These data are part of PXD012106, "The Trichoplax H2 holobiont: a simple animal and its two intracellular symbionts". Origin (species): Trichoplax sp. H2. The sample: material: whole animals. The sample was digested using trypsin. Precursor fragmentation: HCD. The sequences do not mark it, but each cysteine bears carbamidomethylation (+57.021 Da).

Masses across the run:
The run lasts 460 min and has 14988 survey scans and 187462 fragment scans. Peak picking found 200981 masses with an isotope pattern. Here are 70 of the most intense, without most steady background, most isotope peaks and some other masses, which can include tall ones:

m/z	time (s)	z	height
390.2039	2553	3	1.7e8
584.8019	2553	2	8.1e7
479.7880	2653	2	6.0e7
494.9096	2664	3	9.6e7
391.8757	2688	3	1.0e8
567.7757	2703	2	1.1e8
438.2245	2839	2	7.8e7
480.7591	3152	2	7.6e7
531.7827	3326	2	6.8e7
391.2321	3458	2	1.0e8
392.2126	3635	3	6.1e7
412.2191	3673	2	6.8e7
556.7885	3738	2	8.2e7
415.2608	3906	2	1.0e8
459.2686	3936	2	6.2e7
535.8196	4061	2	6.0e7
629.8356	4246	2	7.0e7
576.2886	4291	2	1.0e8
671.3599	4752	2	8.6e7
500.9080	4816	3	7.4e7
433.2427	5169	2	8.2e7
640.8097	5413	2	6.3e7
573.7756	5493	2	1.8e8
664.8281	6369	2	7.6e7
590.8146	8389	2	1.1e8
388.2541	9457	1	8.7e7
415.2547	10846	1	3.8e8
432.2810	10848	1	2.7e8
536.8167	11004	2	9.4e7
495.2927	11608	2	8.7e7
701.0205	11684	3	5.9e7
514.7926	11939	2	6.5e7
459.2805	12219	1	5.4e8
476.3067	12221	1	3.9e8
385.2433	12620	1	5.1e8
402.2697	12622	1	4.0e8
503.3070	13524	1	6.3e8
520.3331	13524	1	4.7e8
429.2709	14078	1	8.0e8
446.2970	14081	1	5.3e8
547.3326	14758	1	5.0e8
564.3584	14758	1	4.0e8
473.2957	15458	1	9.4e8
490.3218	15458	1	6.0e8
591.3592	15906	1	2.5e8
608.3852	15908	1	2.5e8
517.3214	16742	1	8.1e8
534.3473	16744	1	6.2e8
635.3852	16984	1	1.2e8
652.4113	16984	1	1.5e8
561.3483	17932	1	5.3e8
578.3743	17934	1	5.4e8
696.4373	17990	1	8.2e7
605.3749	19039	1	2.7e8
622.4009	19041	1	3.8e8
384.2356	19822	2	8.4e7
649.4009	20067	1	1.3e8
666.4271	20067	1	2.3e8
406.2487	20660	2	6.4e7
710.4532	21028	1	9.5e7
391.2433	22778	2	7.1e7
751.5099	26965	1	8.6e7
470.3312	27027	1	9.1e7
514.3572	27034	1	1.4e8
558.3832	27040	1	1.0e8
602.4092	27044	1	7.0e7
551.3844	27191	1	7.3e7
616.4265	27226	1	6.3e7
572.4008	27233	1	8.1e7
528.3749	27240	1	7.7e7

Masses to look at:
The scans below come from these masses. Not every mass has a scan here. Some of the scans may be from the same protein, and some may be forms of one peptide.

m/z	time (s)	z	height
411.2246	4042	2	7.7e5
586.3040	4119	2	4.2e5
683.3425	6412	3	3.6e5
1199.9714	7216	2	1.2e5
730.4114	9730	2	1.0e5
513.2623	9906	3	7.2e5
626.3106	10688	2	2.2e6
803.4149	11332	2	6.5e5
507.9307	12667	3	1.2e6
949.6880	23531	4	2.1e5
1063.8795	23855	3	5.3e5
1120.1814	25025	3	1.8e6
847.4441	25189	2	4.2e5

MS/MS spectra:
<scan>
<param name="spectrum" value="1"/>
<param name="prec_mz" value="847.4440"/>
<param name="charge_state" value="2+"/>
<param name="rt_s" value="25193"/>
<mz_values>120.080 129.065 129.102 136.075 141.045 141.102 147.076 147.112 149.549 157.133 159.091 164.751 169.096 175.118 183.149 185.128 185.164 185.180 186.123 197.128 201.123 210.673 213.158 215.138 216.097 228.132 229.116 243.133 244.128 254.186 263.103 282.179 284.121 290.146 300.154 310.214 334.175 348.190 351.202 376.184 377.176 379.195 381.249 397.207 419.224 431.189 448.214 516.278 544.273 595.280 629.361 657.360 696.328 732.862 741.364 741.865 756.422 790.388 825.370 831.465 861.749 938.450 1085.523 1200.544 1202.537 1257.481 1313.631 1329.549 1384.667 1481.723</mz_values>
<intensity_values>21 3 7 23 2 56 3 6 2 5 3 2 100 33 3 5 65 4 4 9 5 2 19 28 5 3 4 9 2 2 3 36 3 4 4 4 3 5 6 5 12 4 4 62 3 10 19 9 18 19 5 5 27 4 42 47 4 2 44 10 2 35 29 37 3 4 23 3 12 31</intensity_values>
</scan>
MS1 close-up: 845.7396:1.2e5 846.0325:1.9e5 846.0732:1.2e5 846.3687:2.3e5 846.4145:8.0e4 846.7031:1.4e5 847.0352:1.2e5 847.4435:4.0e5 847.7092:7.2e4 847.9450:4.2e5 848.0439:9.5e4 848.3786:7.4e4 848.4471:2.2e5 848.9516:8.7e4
Annotation: 120.080 (imm. F) | 141.102 (PA-CO internal) | 157.133 (AL-CO internal) | 169.096 (PA internal) | 175.118 (y1) | 185.128 (AL internal) | 185.164 (a2) | 201.123 (LD-CO internal) | 213.158 (b2) | 215.138 (LE-CO internal) | 229.116 (LD internal) | 243.133 (LE internal) | 263.103 (DF internal) | 282.179 (IPA internal) | 290.146 (y2) | 300.154 (ALD internal) | 310.214 (b3) | 376.184 (LDF internal) | 377.176 (y3) | 381.249 (b4) | 397.207 (PALD internal) | 431.189 (y4-NH3) | 448.214 (y4) | 544.273 (PALDF internal) | 595.280 (y5) | 657.360 (PALDFL internal) | 696.328 (y6) | 741.364 (y13++) | 741.865 (y13++ M+1) | 756.422 (b7) | 825.370 (y7) | 938.450 (y8) | 1085.523 (y9) | 1200.544 (y10) | 1313.631 (y11) | 1384.667 (y12) | 1481.723 (y13)
Candidate: VIPALDFLETFASDR
Assignment confidence: high, 99%
Also possible: none
Source protein: Protein N-terminal glutamine amidohydrolase (TRIADDRAFT_52358, B3RI27, Trichoplax adhaerens)

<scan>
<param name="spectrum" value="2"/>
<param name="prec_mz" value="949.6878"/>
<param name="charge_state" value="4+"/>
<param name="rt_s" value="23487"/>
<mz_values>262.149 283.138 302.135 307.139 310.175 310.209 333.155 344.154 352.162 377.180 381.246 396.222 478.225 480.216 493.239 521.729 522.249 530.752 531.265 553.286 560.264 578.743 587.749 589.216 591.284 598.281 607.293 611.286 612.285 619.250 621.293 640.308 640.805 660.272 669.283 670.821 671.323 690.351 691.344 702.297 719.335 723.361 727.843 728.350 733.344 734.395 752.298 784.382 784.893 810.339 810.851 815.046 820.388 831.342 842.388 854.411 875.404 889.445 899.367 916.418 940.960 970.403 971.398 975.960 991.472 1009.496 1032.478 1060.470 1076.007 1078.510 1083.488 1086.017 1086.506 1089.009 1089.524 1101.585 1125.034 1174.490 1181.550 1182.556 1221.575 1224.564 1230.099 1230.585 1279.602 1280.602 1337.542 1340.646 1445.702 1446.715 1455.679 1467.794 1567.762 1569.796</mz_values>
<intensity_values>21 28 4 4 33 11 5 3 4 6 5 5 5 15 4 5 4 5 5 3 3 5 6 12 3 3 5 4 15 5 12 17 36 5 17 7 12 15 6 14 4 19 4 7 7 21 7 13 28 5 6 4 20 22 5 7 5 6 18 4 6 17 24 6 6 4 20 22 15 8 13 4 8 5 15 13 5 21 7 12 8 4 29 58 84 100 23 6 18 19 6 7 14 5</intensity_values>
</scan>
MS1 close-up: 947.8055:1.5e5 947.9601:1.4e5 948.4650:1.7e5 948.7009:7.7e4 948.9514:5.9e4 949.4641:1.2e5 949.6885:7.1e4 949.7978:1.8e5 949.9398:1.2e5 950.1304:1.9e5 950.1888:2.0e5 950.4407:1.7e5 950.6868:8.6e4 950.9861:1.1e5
Annotation: 283.138 (PNA internal) | 310.175 (y2) | 344.154 (TQN internal) | 396.222 (PNAI internal) | 521.729 (b9-H2O++) | 522.249 (y4) | 578.743 (b10-H2O++) | 587.749 (b10++) | 589.216 (b5) | 660.272 (b11-H2O++) | 669.283 (b11++) | 702.297 (b6) | 723.361 (y13++) | 733.344 (y7) | 810.339 (b14++) | 820.388 (y22+++) | 831.342 (b7) | 889.445 (y8) | 1032.478 (y18++) | 1060.470 (b9) | 1089.009 (y19++) | 1101.585 (y10) | 1174.490 (b10) | 1181.550 (y21++) | 1221.575 (y22-NH3++) | 1230.099 (y22++) | 1337.542 (b11) | 1445.702 (y13) | 1446.715 (y13 M+1)
Candidate: HSGFCLETQNYPNAINQDNFPSCVIRPGGPDYK
Assignment confidence: fairly high, 90%
Also possible: none
Source protein: Galactose mutarotase (TRIADDRAFT_28936, B3S4K8, Trichoplax adhaerens)

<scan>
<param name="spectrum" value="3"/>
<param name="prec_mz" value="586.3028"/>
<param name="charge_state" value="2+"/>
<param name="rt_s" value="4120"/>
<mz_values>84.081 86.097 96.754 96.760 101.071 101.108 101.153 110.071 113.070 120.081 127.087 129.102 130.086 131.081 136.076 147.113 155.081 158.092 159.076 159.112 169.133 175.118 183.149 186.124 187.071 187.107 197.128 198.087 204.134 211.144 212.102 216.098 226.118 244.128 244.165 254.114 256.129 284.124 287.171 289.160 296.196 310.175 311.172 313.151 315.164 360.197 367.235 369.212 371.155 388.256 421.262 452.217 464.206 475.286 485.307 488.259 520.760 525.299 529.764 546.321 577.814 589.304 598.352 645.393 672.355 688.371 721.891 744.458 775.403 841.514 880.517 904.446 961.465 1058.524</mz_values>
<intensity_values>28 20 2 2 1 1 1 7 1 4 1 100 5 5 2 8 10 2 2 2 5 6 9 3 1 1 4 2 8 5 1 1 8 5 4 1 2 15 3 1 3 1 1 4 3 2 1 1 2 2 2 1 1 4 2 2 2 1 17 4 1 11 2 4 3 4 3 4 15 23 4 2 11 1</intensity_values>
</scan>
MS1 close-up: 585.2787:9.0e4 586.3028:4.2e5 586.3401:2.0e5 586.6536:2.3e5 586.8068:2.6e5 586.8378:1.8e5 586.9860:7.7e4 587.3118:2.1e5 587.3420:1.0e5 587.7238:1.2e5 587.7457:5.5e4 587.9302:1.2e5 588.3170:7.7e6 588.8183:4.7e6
Annotation: 86.097 (imm. L/I) | 101.071 (imm. Q) | 158.092 (y1-NH3) | 175.118 (y1) | 183.149 (a2) | 211.144 (b2) | 284.124 (PGE internal) | 289.160 (y2) | 360.197 (y3) | 371.155 (PGES internal) | 488.259 (y4) | 520.760 (y10-H2O++) | 529.764 (y10++) | 589.304 (y5) | 688.371 (y6) | 775.403 (y7) | 904.446 (y8) | 961.465 (y9) | 1058.524 (y10)
Candidate: LPGESVTQANR
Assignment confidence: fairly high, 90%
Also possible: none
Source protein: Intraflagellar transport protein 88 homolog (TRIADDRAFT_56242, B3RXK5, Trichoplax adhaerens)
Likely interfering peptide: SDKPVVASALGK [z=2] - 147.113 (y1) | 204.134 (y2) | 388.256 (y4) | 475.286 (y5) | 546.321 (y6) | 645.393 (y7) | 744.458 (y8) | 841.514 (y9)

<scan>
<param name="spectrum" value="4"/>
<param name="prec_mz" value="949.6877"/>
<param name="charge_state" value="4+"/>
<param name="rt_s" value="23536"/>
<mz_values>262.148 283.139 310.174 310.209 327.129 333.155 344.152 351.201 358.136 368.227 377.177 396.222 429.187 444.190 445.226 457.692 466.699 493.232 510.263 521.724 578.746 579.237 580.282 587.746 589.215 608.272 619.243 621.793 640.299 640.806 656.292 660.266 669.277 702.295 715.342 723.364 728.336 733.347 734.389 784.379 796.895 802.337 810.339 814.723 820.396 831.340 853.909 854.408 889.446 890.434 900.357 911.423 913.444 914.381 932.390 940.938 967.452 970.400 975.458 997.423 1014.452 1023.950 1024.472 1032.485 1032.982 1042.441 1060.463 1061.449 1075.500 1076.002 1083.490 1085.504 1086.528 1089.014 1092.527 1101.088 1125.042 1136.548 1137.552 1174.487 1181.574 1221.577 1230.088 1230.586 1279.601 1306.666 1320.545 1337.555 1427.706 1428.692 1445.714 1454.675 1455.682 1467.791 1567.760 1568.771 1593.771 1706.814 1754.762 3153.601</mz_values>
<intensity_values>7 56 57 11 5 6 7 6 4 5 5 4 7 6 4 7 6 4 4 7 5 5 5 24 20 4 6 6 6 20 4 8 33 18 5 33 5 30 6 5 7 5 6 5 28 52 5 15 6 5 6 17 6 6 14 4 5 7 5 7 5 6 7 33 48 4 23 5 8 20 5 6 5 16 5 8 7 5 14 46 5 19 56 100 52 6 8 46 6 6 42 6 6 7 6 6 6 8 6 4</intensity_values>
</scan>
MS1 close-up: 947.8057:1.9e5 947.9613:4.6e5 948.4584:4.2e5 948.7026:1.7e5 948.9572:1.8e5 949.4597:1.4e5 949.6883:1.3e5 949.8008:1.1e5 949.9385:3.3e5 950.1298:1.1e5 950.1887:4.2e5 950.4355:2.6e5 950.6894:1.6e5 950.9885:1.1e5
Same precursor as scan 2. Shared peaks include scan 2's y8, y13, y13++, y18++, y19++, y21++, y22++ and y22+++.
Annotation: 283.139 (PNA internal) | 310.174 (y2) | 327.129 (GGPD internal) | 344.152 (TQN internal) | 358.136 (NQD internal) | 396.222 (PNAI internal) | 429.187 (b4) | 444.190 (PSCV internal) | 445.226 (y8++) | 457.692 (b8-H2O++) | 466.699 (b8++) | 510.263 (PNAIN internal) | 521.724 (b9-H2O++) | 578.746 (b10-H2O++) | 579.237 (b10-NH3++) | 587.746 (b10++) | 589.215 (b5) | 660.266 (b11-H2O++) | 669.277 (b11++) | 702.295 (b6) | 715.342 (y7-H2O) | 723.364 (y13++) | 733.347 (y7) | 796.895 (y14++) | 810.339 (b14++) | 820.396 (y22+++) | 831.340 (b7) | 853.909 (y15++) | 889.446 (y8) | 911.423 (y16++) | 914.381 (b8-H2O) | 932.390 (b8) | 975.458 (y17++) | 1023.950 (y18-NH3++) | 1032.485 (y18++) | 1032.982 (y18++ M+1) | 1042.441 (b9-H2O) | 1060.463 (b9) | 1089.014 (y19++) | 1174.487 (b10) | 1181.574 (y21++) | 1221.577 (y22-NH3++) | 1230.088 (y22++) | 1230.586 (y22++ M+1) | 1320.545 (b11-NH3) | 1337.555 (b11) | 1427.706 (y13-H2O) | 1428.692 (y13-NH3) | 1445.714 (y13) | 1706.814 (y15)
Candidate: HSGFCLETQNYPNAINQDNFPSCVIRPGGPDYK
Assignment confidence: high, 99%
Also possible: none
Source protein: Galactose mutarotase (TRIADDRAFT_28936, B3S4K8, Trichoplax adhaerens)

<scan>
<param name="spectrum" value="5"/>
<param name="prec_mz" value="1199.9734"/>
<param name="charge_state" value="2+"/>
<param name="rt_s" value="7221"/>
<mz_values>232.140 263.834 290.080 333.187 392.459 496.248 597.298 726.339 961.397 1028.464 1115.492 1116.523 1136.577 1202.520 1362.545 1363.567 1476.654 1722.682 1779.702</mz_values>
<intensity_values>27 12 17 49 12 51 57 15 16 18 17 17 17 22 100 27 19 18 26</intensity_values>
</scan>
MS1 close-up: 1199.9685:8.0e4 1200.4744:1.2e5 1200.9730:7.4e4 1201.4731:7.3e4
Annotation: none
Candidate: no confident match

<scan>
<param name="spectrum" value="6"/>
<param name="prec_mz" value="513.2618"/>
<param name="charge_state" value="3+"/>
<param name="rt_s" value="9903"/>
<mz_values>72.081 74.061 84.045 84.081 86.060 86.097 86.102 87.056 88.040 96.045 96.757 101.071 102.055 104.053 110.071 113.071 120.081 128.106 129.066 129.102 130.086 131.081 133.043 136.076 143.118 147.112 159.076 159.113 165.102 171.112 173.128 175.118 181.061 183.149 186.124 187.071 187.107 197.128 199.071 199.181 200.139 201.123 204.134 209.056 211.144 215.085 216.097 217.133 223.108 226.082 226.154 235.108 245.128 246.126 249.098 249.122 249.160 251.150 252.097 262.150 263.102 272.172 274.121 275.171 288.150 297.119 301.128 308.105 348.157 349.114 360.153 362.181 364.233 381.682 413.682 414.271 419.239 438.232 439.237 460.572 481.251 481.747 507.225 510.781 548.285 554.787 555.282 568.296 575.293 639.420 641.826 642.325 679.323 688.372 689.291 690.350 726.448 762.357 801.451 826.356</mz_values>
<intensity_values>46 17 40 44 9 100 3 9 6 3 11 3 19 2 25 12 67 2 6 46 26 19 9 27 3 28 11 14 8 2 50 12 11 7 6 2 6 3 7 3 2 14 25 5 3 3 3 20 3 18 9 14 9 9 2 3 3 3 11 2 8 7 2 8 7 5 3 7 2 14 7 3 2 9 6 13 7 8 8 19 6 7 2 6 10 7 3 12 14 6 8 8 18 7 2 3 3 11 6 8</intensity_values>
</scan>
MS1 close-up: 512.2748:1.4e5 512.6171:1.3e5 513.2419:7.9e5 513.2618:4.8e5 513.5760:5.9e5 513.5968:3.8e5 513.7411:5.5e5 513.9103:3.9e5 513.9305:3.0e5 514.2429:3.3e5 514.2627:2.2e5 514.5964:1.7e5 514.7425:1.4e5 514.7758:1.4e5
Annotation: 74.061 (y1++) | 84.081 (imm. K-NH3) | 86.097 (imm. L/I) | 88.040 (imm. D) | 104.053 (imm. M) | 120.081 (imm. F) | 129.102 (y1-H2O) | 130.086 (y1-NH3) | 131.081 (a2) | 147.112 (y1) | 159.076 (b2) | 159.113 (y3++) | 186.124 (y2-H2O) | 187.107 (y2-NH3) | 204.134 (y2) | 360.153 (PFD internal) | 414.271 (y4) | 460.572 (y12+++) | 507.225 (PFDF internal) | 510.781 (y9++) | 568.296 (y10++) | 639.420 (y6) | 641.826 (y11++) | 642.325 (y11++ M+1) | 690.350 (y12++) | 726.448 (y7)
Candidate: GTPFDFM[+15.9949]SPKPIGK
Assignment confidence: high, 99%
Also possible: none
Source protein: Galactose mutarotase (TRIADDRAFT_28936, B3S4K8, Trichoplax adhaerens)
Likely interfering peptide: SLM[+15.9949]MEFPR [z=2] - 175.118 (y1) | 201.123 (b2) | 272.172 (y2) | 348.157 (b3) | 419.239 (y3) | 548.285 (y4) | 679.323 (y5) | 826.356 (y6)

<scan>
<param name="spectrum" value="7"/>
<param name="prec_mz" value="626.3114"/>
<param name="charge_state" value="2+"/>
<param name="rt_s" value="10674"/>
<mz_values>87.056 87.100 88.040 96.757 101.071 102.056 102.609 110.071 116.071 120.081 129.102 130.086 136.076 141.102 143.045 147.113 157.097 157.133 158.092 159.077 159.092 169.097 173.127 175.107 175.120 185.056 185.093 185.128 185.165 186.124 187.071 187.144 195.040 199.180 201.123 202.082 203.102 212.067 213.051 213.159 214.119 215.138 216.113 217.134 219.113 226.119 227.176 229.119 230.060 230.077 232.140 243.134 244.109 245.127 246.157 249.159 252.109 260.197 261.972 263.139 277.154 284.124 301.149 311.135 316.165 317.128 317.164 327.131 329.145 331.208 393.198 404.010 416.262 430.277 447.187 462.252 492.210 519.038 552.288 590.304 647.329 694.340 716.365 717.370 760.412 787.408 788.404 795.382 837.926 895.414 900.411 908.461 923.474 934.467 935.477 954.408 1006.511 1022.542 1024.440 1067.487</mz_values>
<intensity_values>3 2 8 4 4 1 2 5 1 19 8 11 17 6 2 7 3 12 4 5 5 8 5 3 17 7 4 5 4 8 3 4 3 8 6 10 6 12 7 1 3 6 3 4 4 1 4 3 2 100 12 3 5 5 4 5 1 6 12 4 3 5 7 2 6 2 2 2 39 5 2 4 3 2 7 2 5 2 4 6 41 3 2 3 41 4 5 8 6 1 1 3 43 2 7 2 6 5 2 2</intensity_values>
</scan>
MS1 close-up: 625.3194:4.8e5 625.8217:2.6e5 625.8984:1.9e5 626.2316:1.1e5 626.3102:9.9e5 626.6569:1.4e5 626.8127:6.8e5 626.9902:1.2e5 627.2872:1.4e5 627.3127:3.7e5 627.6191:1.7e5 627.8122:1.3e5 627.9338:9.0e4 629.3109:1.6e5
Annotation: 87.056 (imm. N) | 88.040 (a1) | 129.102 (VG-CO internal) | 136.076 (imm. Y) | 157.097 (VG internal) | 158.092 (y1-NH3) | 175.120 (y1) | 186.124 (NV-CO internal) | 202.082 (a2) | 212.067 (b2-H2O) | 213.051 (b2-NH3) | 214.119 (NV internal) | 230.077 (b2) | 232.140 (y2) | 249.159 (YL-CO internal) | 263.139 (VY internal) | 277.154 (YL internal) | 301.149 (a3) | 311.135 (b3-H2O) | 317.128 (GCV internal) | 329.145 (b3) | 331.208 (y3) | 430.277 (y4) | 492.210 (b4) | 590.304 (y5) | 647.329 (y6) | 760.412 (y7) | 923.474 (y8) | 1022.542 (y9)
Candidate: DNVYLGCVVGR
Assignment confidence: high, 99%
Also possible: none
Source protein: Galactose mutarotase (TRIADDRAFT_28936, B3S4K8, Trichoplax adhaerens)

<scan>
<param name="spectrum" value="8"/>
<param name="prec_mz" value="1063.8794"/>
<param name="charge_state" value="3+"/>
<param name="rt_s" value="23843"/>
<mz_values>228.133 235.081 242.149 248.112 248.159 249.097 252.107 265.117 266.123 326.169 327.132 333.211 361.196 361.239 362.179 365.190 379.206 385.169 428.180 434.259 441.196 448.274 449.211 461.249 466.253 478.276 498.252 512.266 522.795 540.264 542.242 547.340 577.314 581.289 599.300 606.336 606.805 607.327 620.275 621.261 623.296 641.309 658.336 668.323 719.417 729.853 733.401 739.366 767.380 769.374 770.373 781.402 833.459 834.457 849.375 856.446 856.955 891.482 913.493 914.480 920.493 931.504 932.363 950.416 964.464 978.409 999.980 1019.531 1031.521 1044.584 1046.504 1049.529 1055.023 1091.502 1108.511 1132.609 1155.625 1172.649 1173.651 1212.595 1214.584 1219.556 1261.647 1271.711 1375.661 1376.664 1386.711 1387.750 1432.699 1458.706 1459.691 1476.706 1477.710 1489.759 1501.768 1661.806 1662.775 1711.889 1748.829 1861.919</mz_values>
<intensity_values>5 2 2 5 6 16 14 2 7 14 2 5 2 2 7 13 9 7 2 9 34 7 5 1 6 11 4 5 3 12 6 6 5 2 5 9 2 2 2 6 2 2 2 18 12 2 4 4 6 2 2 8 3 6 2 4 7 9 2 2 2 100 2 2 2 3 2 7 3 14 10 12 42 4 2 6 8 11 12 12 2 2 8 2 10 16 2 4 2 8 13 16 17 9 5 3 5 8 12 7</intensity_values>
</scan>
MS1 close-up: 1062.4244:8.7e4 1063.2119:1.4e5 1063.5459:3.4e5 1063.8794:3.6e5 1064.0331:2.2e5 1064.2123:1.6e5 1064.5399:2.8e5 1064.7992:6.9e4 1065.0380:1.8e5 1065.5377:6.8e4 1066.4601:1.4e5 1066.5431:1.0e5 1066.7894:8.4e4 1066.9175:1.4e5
Annotation: 228.133 (IN internal) | 235.081 (b2-NH3) | 242.149 (IQ internal) | 252.107 (b2) | 265.117 (YT internal) | 326.169 (PLD internal) | 327.132 (YY internal) | 333.211 (y3) | 365.190 (b3) | 385.169 (PTGE internal) | 428.180 (YYT internal) | 434.259 (y4) | 441.196 (PLDD internal) | 461.249 (b4-NH3) | 466.253 (y9++) | 478.276 (b4) | 498.252 (PTGEI internal) | 522.795 (y10++) | 540.264 (PLDDV internal) | 547.340 (y5) | 599.300 (PTGEIT internal) | 606.336 (b5) | 606.805 (b10++) | 668.323 (PLDDVQ internal) | 719.417 (b6) | 729.853 (b12-H2O++) | 733.401 (y7) | 833.459 (b7) | 834.457 (y8) | 856.446 (y16++) | 856.955 (y16++ M+1) | 913.493 (y9-H2O) | 914.480 (y9-NH3) | 920.493 (b8) | 931.504 (y9) | 999.980 (b17-NH3++) | 1031.521 (b9-H2O) | 1044.584 (y10) | 1049.529 (b9) | 1155.625 (y11-NH3) | 1172.649 (y11) | 1173.651 (y11 M+1) | 1212.595 (b10) | 1271.711 (y12) | 1375.661 (b11) | 1376.664 (b11 M+1) | 1458.706 (b12-H2O) | 1459.691 (b12-NH3) | 1476.706 (b12) | 1477.710 (b12 M+1) | 1501.768 (y14) | 1711.889 (y16)
Candidate: NHIIQINSEYYTPLDDVQIPTGEITSVK selected as M+2
Assignment confidence: high, 99%
Also possible: none
Source protein: Galactose mutarotase (TRIADDRAFT_28936, B3S4K8, Trichoplax adhaerens)

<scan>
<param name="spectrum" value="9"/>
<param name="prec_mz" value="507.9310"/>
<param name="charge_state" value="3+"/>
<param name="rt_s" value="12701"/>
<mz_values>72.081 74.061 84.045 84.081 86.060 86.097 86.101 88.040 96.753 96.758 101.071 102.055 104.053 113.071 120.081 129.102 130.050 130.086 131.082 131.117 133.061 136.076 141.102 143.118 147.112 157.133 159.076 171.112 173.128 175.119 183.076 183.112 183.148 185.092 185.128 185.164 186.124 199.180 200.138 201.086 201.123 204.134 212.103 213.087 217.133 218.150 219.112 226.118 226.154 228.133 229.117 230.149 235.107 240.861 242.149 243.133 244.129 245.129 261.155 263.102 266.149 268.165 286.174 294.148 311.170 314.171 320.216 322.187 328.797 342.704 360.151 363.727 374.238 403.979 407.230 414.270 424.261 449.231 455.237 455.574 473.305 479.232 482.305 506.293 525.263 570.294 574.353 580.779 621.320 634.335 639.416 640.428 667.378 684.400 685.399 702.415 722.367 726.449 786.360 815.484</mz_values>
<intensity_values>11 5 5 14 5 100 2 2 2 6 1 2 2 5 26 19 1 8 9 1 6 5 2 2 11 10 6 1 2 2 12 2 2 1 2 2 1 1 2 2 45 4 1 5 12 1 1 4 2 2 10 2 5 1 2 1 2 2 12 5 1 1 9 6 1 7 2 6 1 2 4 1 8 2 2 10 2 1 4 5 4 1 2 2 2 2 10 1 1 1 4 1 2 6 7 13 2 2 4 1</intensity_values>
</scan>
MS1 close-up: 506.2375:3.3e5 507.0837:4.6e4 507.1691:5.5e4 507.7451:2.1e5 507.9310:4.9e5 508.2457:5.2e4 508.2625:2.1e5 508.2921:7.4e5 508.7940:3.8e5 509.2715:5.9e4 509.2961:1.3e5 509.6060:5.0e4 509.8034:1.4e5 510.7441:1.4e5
Against scan 6, the neutral mass is about 15.99 Da lighter. Shared peaks include scan 6's b2, y1, y1++, y2, y4, y6 and y7. Moved by the same mass, divided by the ion's charge: that scan's y12+++ to 455.237.
Annotation: 74.061 (y1++) | 84.081 (imm. K-NH3) | 86.097 (imm. L/I) | 88.040 (imm. D) | 104.053 (imm. M) | 120.081 (imm. F) | 129.102 (y1-H2O) | 130.086 (y1-NH3) | 131.082 (a2) | 147.112 (y1) | 159.076 (b2) | 186.124 (y2-H2O) | 204.134 (y2) | 228.133 (a3) | 268.165 (PIG internal) | 320.216 (y6++) | 360.151 (PFD internal) | 363.727 (y7++) | 414.270 (y4) | 455.237 (y12+++) | 455.574 (y12+++ M+1) | 639.416 (y6) | 726.449 (y7)
Candidate: GTPFDFMSPKPIGK
Assignment confidence: fairly high, 90%
Also possible: none
Source protein: Galactose mutarotase (TRIADDRAFT_28936, B3S4K8, Trichoplax adhaerens)

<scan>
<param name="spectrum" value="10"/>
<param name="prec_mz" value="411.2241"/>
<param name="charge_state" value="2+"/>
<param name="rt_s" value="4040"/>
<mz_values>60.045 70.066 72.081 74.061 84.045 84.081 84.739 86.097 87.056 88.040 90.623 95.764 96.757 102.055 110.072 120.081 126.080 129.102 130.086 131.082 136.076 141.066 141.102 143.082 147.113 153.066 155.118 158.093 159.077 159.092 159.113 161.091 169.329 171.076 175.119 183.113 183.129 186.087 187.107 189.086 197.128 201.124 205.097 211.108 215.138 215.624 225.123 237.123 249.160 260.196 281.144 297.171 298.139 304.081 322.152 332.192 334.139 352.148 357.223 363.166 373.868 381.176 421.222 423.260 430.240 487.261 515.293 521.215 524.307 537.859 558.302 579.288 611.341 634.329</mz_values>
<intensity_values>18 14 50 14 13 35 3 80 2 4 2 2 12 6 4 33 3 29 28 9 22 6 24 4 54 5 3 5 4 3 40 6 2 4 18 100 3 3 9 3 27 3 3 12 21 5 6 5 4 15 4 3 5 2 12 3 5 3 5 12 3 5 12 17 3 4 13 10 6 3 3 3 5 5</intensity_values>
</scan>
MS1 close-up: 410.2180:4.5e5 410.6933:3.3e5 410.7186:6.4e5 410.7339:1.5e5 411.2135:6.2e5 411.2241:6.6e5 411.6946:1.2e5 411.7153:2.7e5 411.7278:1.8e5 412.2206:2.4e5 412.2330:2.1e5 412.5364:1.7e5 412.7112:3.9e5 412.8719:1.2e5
Annotation: none
Candidate: unknown

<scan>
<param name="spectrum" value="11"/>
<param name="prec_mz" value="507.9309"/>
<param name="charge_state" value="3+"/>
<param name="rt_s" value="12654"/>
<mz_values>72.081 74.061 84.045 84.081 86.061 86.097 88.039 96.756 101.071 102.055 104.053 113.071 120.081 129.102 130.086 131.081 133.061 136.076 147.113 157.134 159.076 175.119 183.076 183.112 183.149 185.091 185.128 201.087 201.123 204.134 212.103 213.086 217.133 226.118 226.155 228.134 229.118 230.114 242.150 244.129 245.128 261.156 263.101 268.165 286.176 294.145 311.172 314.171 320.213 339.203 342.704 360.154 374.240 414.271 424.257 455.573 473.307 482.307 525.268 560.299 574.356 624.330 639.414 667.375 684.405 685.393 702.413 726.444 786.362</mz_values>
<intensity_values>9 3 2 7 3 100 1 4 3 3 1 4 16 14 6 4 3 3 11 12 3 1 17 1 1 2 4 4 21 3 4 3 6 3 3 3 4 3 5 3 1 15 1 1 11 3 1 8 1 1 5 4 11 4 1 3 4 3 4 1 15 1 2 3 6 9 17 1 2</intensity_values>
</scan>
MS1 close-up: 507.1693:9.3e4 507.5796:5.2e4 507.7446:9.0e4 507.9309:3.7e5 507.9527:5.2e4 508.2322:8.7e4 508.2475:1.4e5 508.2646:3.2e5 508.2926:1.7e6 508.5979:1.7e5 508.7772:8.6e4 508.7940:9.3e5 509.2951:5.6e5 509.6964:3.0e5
Same precursor as scan 9. Shared peaks include that scan's b2, y1, y1++, y2, y4, y6, y6++ and y7.
Annotation: 74.061 (y1++) | 84.081 (imm. K-NH3) | 86.097 (imm. L/I) | 88.039 (imm. D) | 104.053 (imm. M) | 120.081 (imm. F) | 129.102 (y1-H2O) | 130.086 (y1-NH3) | 131.081 (a2) | 147.113 (y1) | 159.076 (b2) | 204.134 (y2) | 228.134 (a3) | 268.165 (PIG internal) | 320.213 (y6++) | 360.154 (PFD internal) | 414.271 (y4) | 560.299 (y10++) | 639.414 (y6) | 726.444 (y7)
Candidate: GTPFDFMSPKPIGK
Assignment confidence: high, 99%
Also possible: none
Source protein: Galactose mutarotase (TRIADDRAFT_28936, B3S4K8, Trichoplax adhaerens)

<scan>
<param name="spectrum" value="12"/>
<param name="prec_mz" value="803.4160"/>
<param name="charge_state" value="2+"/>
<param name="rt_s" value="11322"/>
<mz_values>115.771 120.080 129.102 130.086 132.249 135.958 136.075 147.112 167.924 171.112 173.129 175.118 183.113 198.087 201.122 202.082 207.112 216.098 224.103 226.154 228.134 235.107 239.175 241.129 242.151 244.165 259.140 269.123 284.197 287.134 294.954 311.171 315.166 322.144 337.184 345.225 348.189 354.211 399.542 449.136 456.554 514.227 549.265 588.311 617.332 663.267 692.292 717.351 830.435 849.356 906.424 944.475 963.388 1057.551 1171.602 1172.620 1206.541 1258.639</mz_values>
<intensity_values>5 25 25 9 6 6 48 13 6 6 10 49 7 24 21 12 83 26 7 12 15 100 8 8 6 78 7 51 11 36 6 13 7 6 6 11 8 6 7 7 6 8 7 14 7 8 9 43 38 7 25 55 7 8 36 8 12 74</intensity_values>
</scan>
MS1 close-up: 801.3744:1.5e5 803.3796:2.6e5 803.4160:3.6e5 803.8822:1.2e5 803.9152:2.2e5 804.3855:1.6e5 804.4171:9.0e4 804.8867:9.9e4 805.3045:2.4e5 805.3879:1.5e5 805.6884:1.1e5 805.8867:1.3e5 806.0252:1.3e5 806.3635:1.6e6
Annotation: 136.075 (imm. Y) | 171.112 (AV internal) | 173.129 (IS-CO internal) | 175.118 (y1) | 183.113 (IS-H2O internal) | 201.122 (IS internal) | 202.082 (SN internal) | 207.112 (a2) | 228.134 (NL internal) | 235.107 (b2) | 315.166 (ISN internal) | 345.225 (y3) | 348.189 (b3) | 549.265 (b5) | 588.311 (y5) | 717.351 (y6) | 830.435 (y7) | 944.475 (y8) | 1057.551 (y9) | 1171.602 (y10) | 1258.639 (y11)
Candidate: AYISNLNLENEAVR
Assignment confidence: high, 99%
Also possible: none
Source protein: Peptidase M13 N-terminal domain-containing protein (TRIADDRAFT_26381, B3RZU8, Trichoplax adhaerens)
Likely interfering peptide: GASAINWTIM[+15.9949]EGDPK [z=2] - 147.112 (y1) | 216.098 (b3) | 244.165 (y2) | 287.134 (b4) | 692.292 (y6) | 906.424 (y8) | 1206.541 (y10)

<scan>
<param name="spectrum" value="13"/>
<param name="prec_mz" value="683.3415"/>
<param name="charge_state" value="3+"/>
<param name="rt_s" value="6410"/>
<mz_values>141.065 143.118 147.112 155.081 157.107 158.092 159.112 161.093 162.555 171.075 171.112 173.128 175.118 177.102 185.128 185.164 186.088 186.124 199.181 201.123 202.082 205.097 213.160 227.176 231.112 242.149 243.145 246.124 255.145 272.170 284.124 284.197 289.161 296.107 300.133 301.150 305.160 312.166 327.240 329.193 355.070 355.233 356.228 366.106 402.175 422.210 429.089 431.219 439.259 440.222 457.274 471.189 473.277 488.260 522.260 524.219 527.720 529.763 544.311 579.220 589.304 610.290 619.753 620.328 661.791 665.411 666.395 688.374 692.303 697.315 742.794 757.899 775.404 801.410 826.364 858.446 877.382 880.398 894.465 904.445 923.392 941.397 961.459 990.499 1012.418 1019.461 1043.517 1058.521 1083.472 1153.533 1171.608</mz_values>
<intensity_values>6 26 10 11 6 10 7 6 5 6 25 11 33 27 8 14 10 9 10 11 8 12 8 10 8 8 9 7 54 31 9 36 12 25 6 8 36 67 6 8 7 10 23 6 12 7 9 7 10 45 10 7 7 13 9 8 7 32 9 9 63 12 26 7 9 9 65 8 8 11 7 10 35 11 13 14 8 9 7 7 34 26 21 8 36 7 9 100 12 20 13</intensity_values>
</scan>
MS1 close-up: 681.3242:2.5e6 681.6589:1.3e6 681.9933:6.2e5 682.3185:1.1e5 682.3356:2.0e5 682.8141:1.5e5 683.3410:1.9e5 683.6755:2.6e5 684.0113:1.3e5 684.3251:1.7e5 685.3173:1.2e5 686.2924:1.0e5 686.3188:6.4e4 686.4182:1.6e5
Relative to scan 3, the neutral mass is about 876.41 Da heavier. Recurring here: scan 3's y4, y5, y6, y7, y8, y9, y10 and y10++.
Annotation: 157.107 (y1-H2O) | 158.092 (a3) | 175.118 (y1) | 186.088 (b3) | 243.145 (GGK internal) | 284.124 (PGE internal) | 289.161 (y2) | 301.150 (TQA internal) | 356.228 (GGKL internal) | 488.260 (y4) | 529.763 (y10++) | 589.304 (y5) | 688.374 (y6) | 692.303 (b8) | 757.899 (y15++) | 775.404 (y7) | 801.410 (y16++) | 858.446 (y17++) | 904.445 (y8) | 961.459 (y9) | 990.499 (b11) | 1058.521 (y10) | 1171.608 (y11)
Candidate: GAGFNSTGGKLPGESVTQANR
Assignment confidence: high, 99%
Also possible: none
Source protein: Intraflagellar transport protein 88 homolog (TRIADDRAFT_56242, B3RXK5, Trichoplax adhaerens)

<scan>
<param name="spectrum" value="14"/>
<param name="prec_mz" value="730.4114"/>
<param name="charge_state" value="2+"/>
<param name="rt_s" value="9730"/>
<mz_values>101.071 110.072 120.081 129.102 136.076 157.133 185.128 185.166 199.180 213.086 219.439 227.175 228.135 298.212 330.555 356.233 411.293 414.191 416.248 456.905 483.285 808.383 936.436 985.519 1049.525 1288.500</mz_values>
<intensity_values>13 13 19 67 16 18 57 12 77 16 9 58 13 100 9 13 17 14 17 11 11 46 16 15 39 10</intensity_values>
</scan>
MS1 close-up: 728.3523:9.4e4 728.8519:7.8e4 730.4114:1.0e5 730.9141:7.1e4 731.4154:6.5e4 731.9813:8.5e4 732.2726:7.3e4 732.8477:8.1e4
Annotation: 101.071 (imm. Q) | 129.102 (y1-H2O) | 157.133 (a2) | 185.128 (b2) | 199.180 (II-CO internal) | 227.175 (II internal) | 298.212 (b3) | 411.293 (b4) | 416.248 (y4) | 808.383 (y8) | 936.436 (y9) | 985.519 (y10-CH4SO) | 1049.525 (y10)
Candidate: AIIIIQSGM[+15.9949]TPTAK
Assignment confidence: fairly high, 90%
Also possible: none
Source protein: DNA-directed RNA polymerases I, II, and III subunit RPABC1 (TRIADDRAFT_38029, B3S3Q9, Trichoplax adhaerens)

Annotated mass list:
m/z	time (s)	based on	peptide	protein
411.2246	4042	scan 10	not assigned	-
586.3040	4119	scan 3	LPGESVTQANR	Intraflagellar transport protein 88 homolog (B3RXK5)
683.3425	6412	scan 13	GAGFNSTGGKLPGESVTQANR	Intraflagellar transport protein 88 homolog (B3RXK5)
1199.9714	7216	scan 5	not assigned	-
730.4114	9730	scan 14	AIIIIQSGM[+15.9949]TPTAK	DNA-directed RNA polymerases I, II, and III subunit RPABC1 (B3S3Q9)
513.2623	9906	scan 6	GTPFDFM[+15.9949]SPKPIGK	Galactose mutarotase (B3S4K8)
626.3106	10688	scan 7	DNVYLGCVVGR	Galactose mutarotase (B3S4K8)
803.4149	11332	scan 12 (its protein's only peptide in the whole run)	AYISNLNLENEAVR	Peptidase M13 N-terminal domain-containing protein (B3RZU8) (rests on one peptide)
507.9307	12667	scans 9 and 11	GTPFDFMSPKPIGK	Galactose mutarotase (B3S4K8)
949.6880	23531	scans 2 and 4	HSGFCLETQNYPNAINQDNFPSCVIRPGGPDYK	Galactose mutarotase (B3S4K8)
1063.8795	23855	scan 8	NHIIQINSEYYTPLDDVQIPTGEITSVK selected as M+2	Galactose mutarotase (B3S4K8)
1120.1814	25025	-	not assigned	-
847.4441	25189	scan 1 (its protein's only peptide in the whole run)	VIPALDFLETFASDR	Protein N-terminal glutamine amidohydrolase (B3RI27) (rests on one peptide)

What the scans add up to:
- Scans 2, 4, 6, 7, 8, 9 and 11: 4 peptides of Galactose mutarotase (TRIADDRAFT_28936, B3S4K8, Trichoplax adhaerens). These scans cover residues 44-54, 168-209 and 272-304 of its 315 residues.
- Scans 3 and 13: 2 peptides of Intraflagellar transport protein 88 homolog (TRIADDRAFT_56242, B3RXK5, Trichoplax adhaerens). These scans cover residues 85-105 of its 802 residues.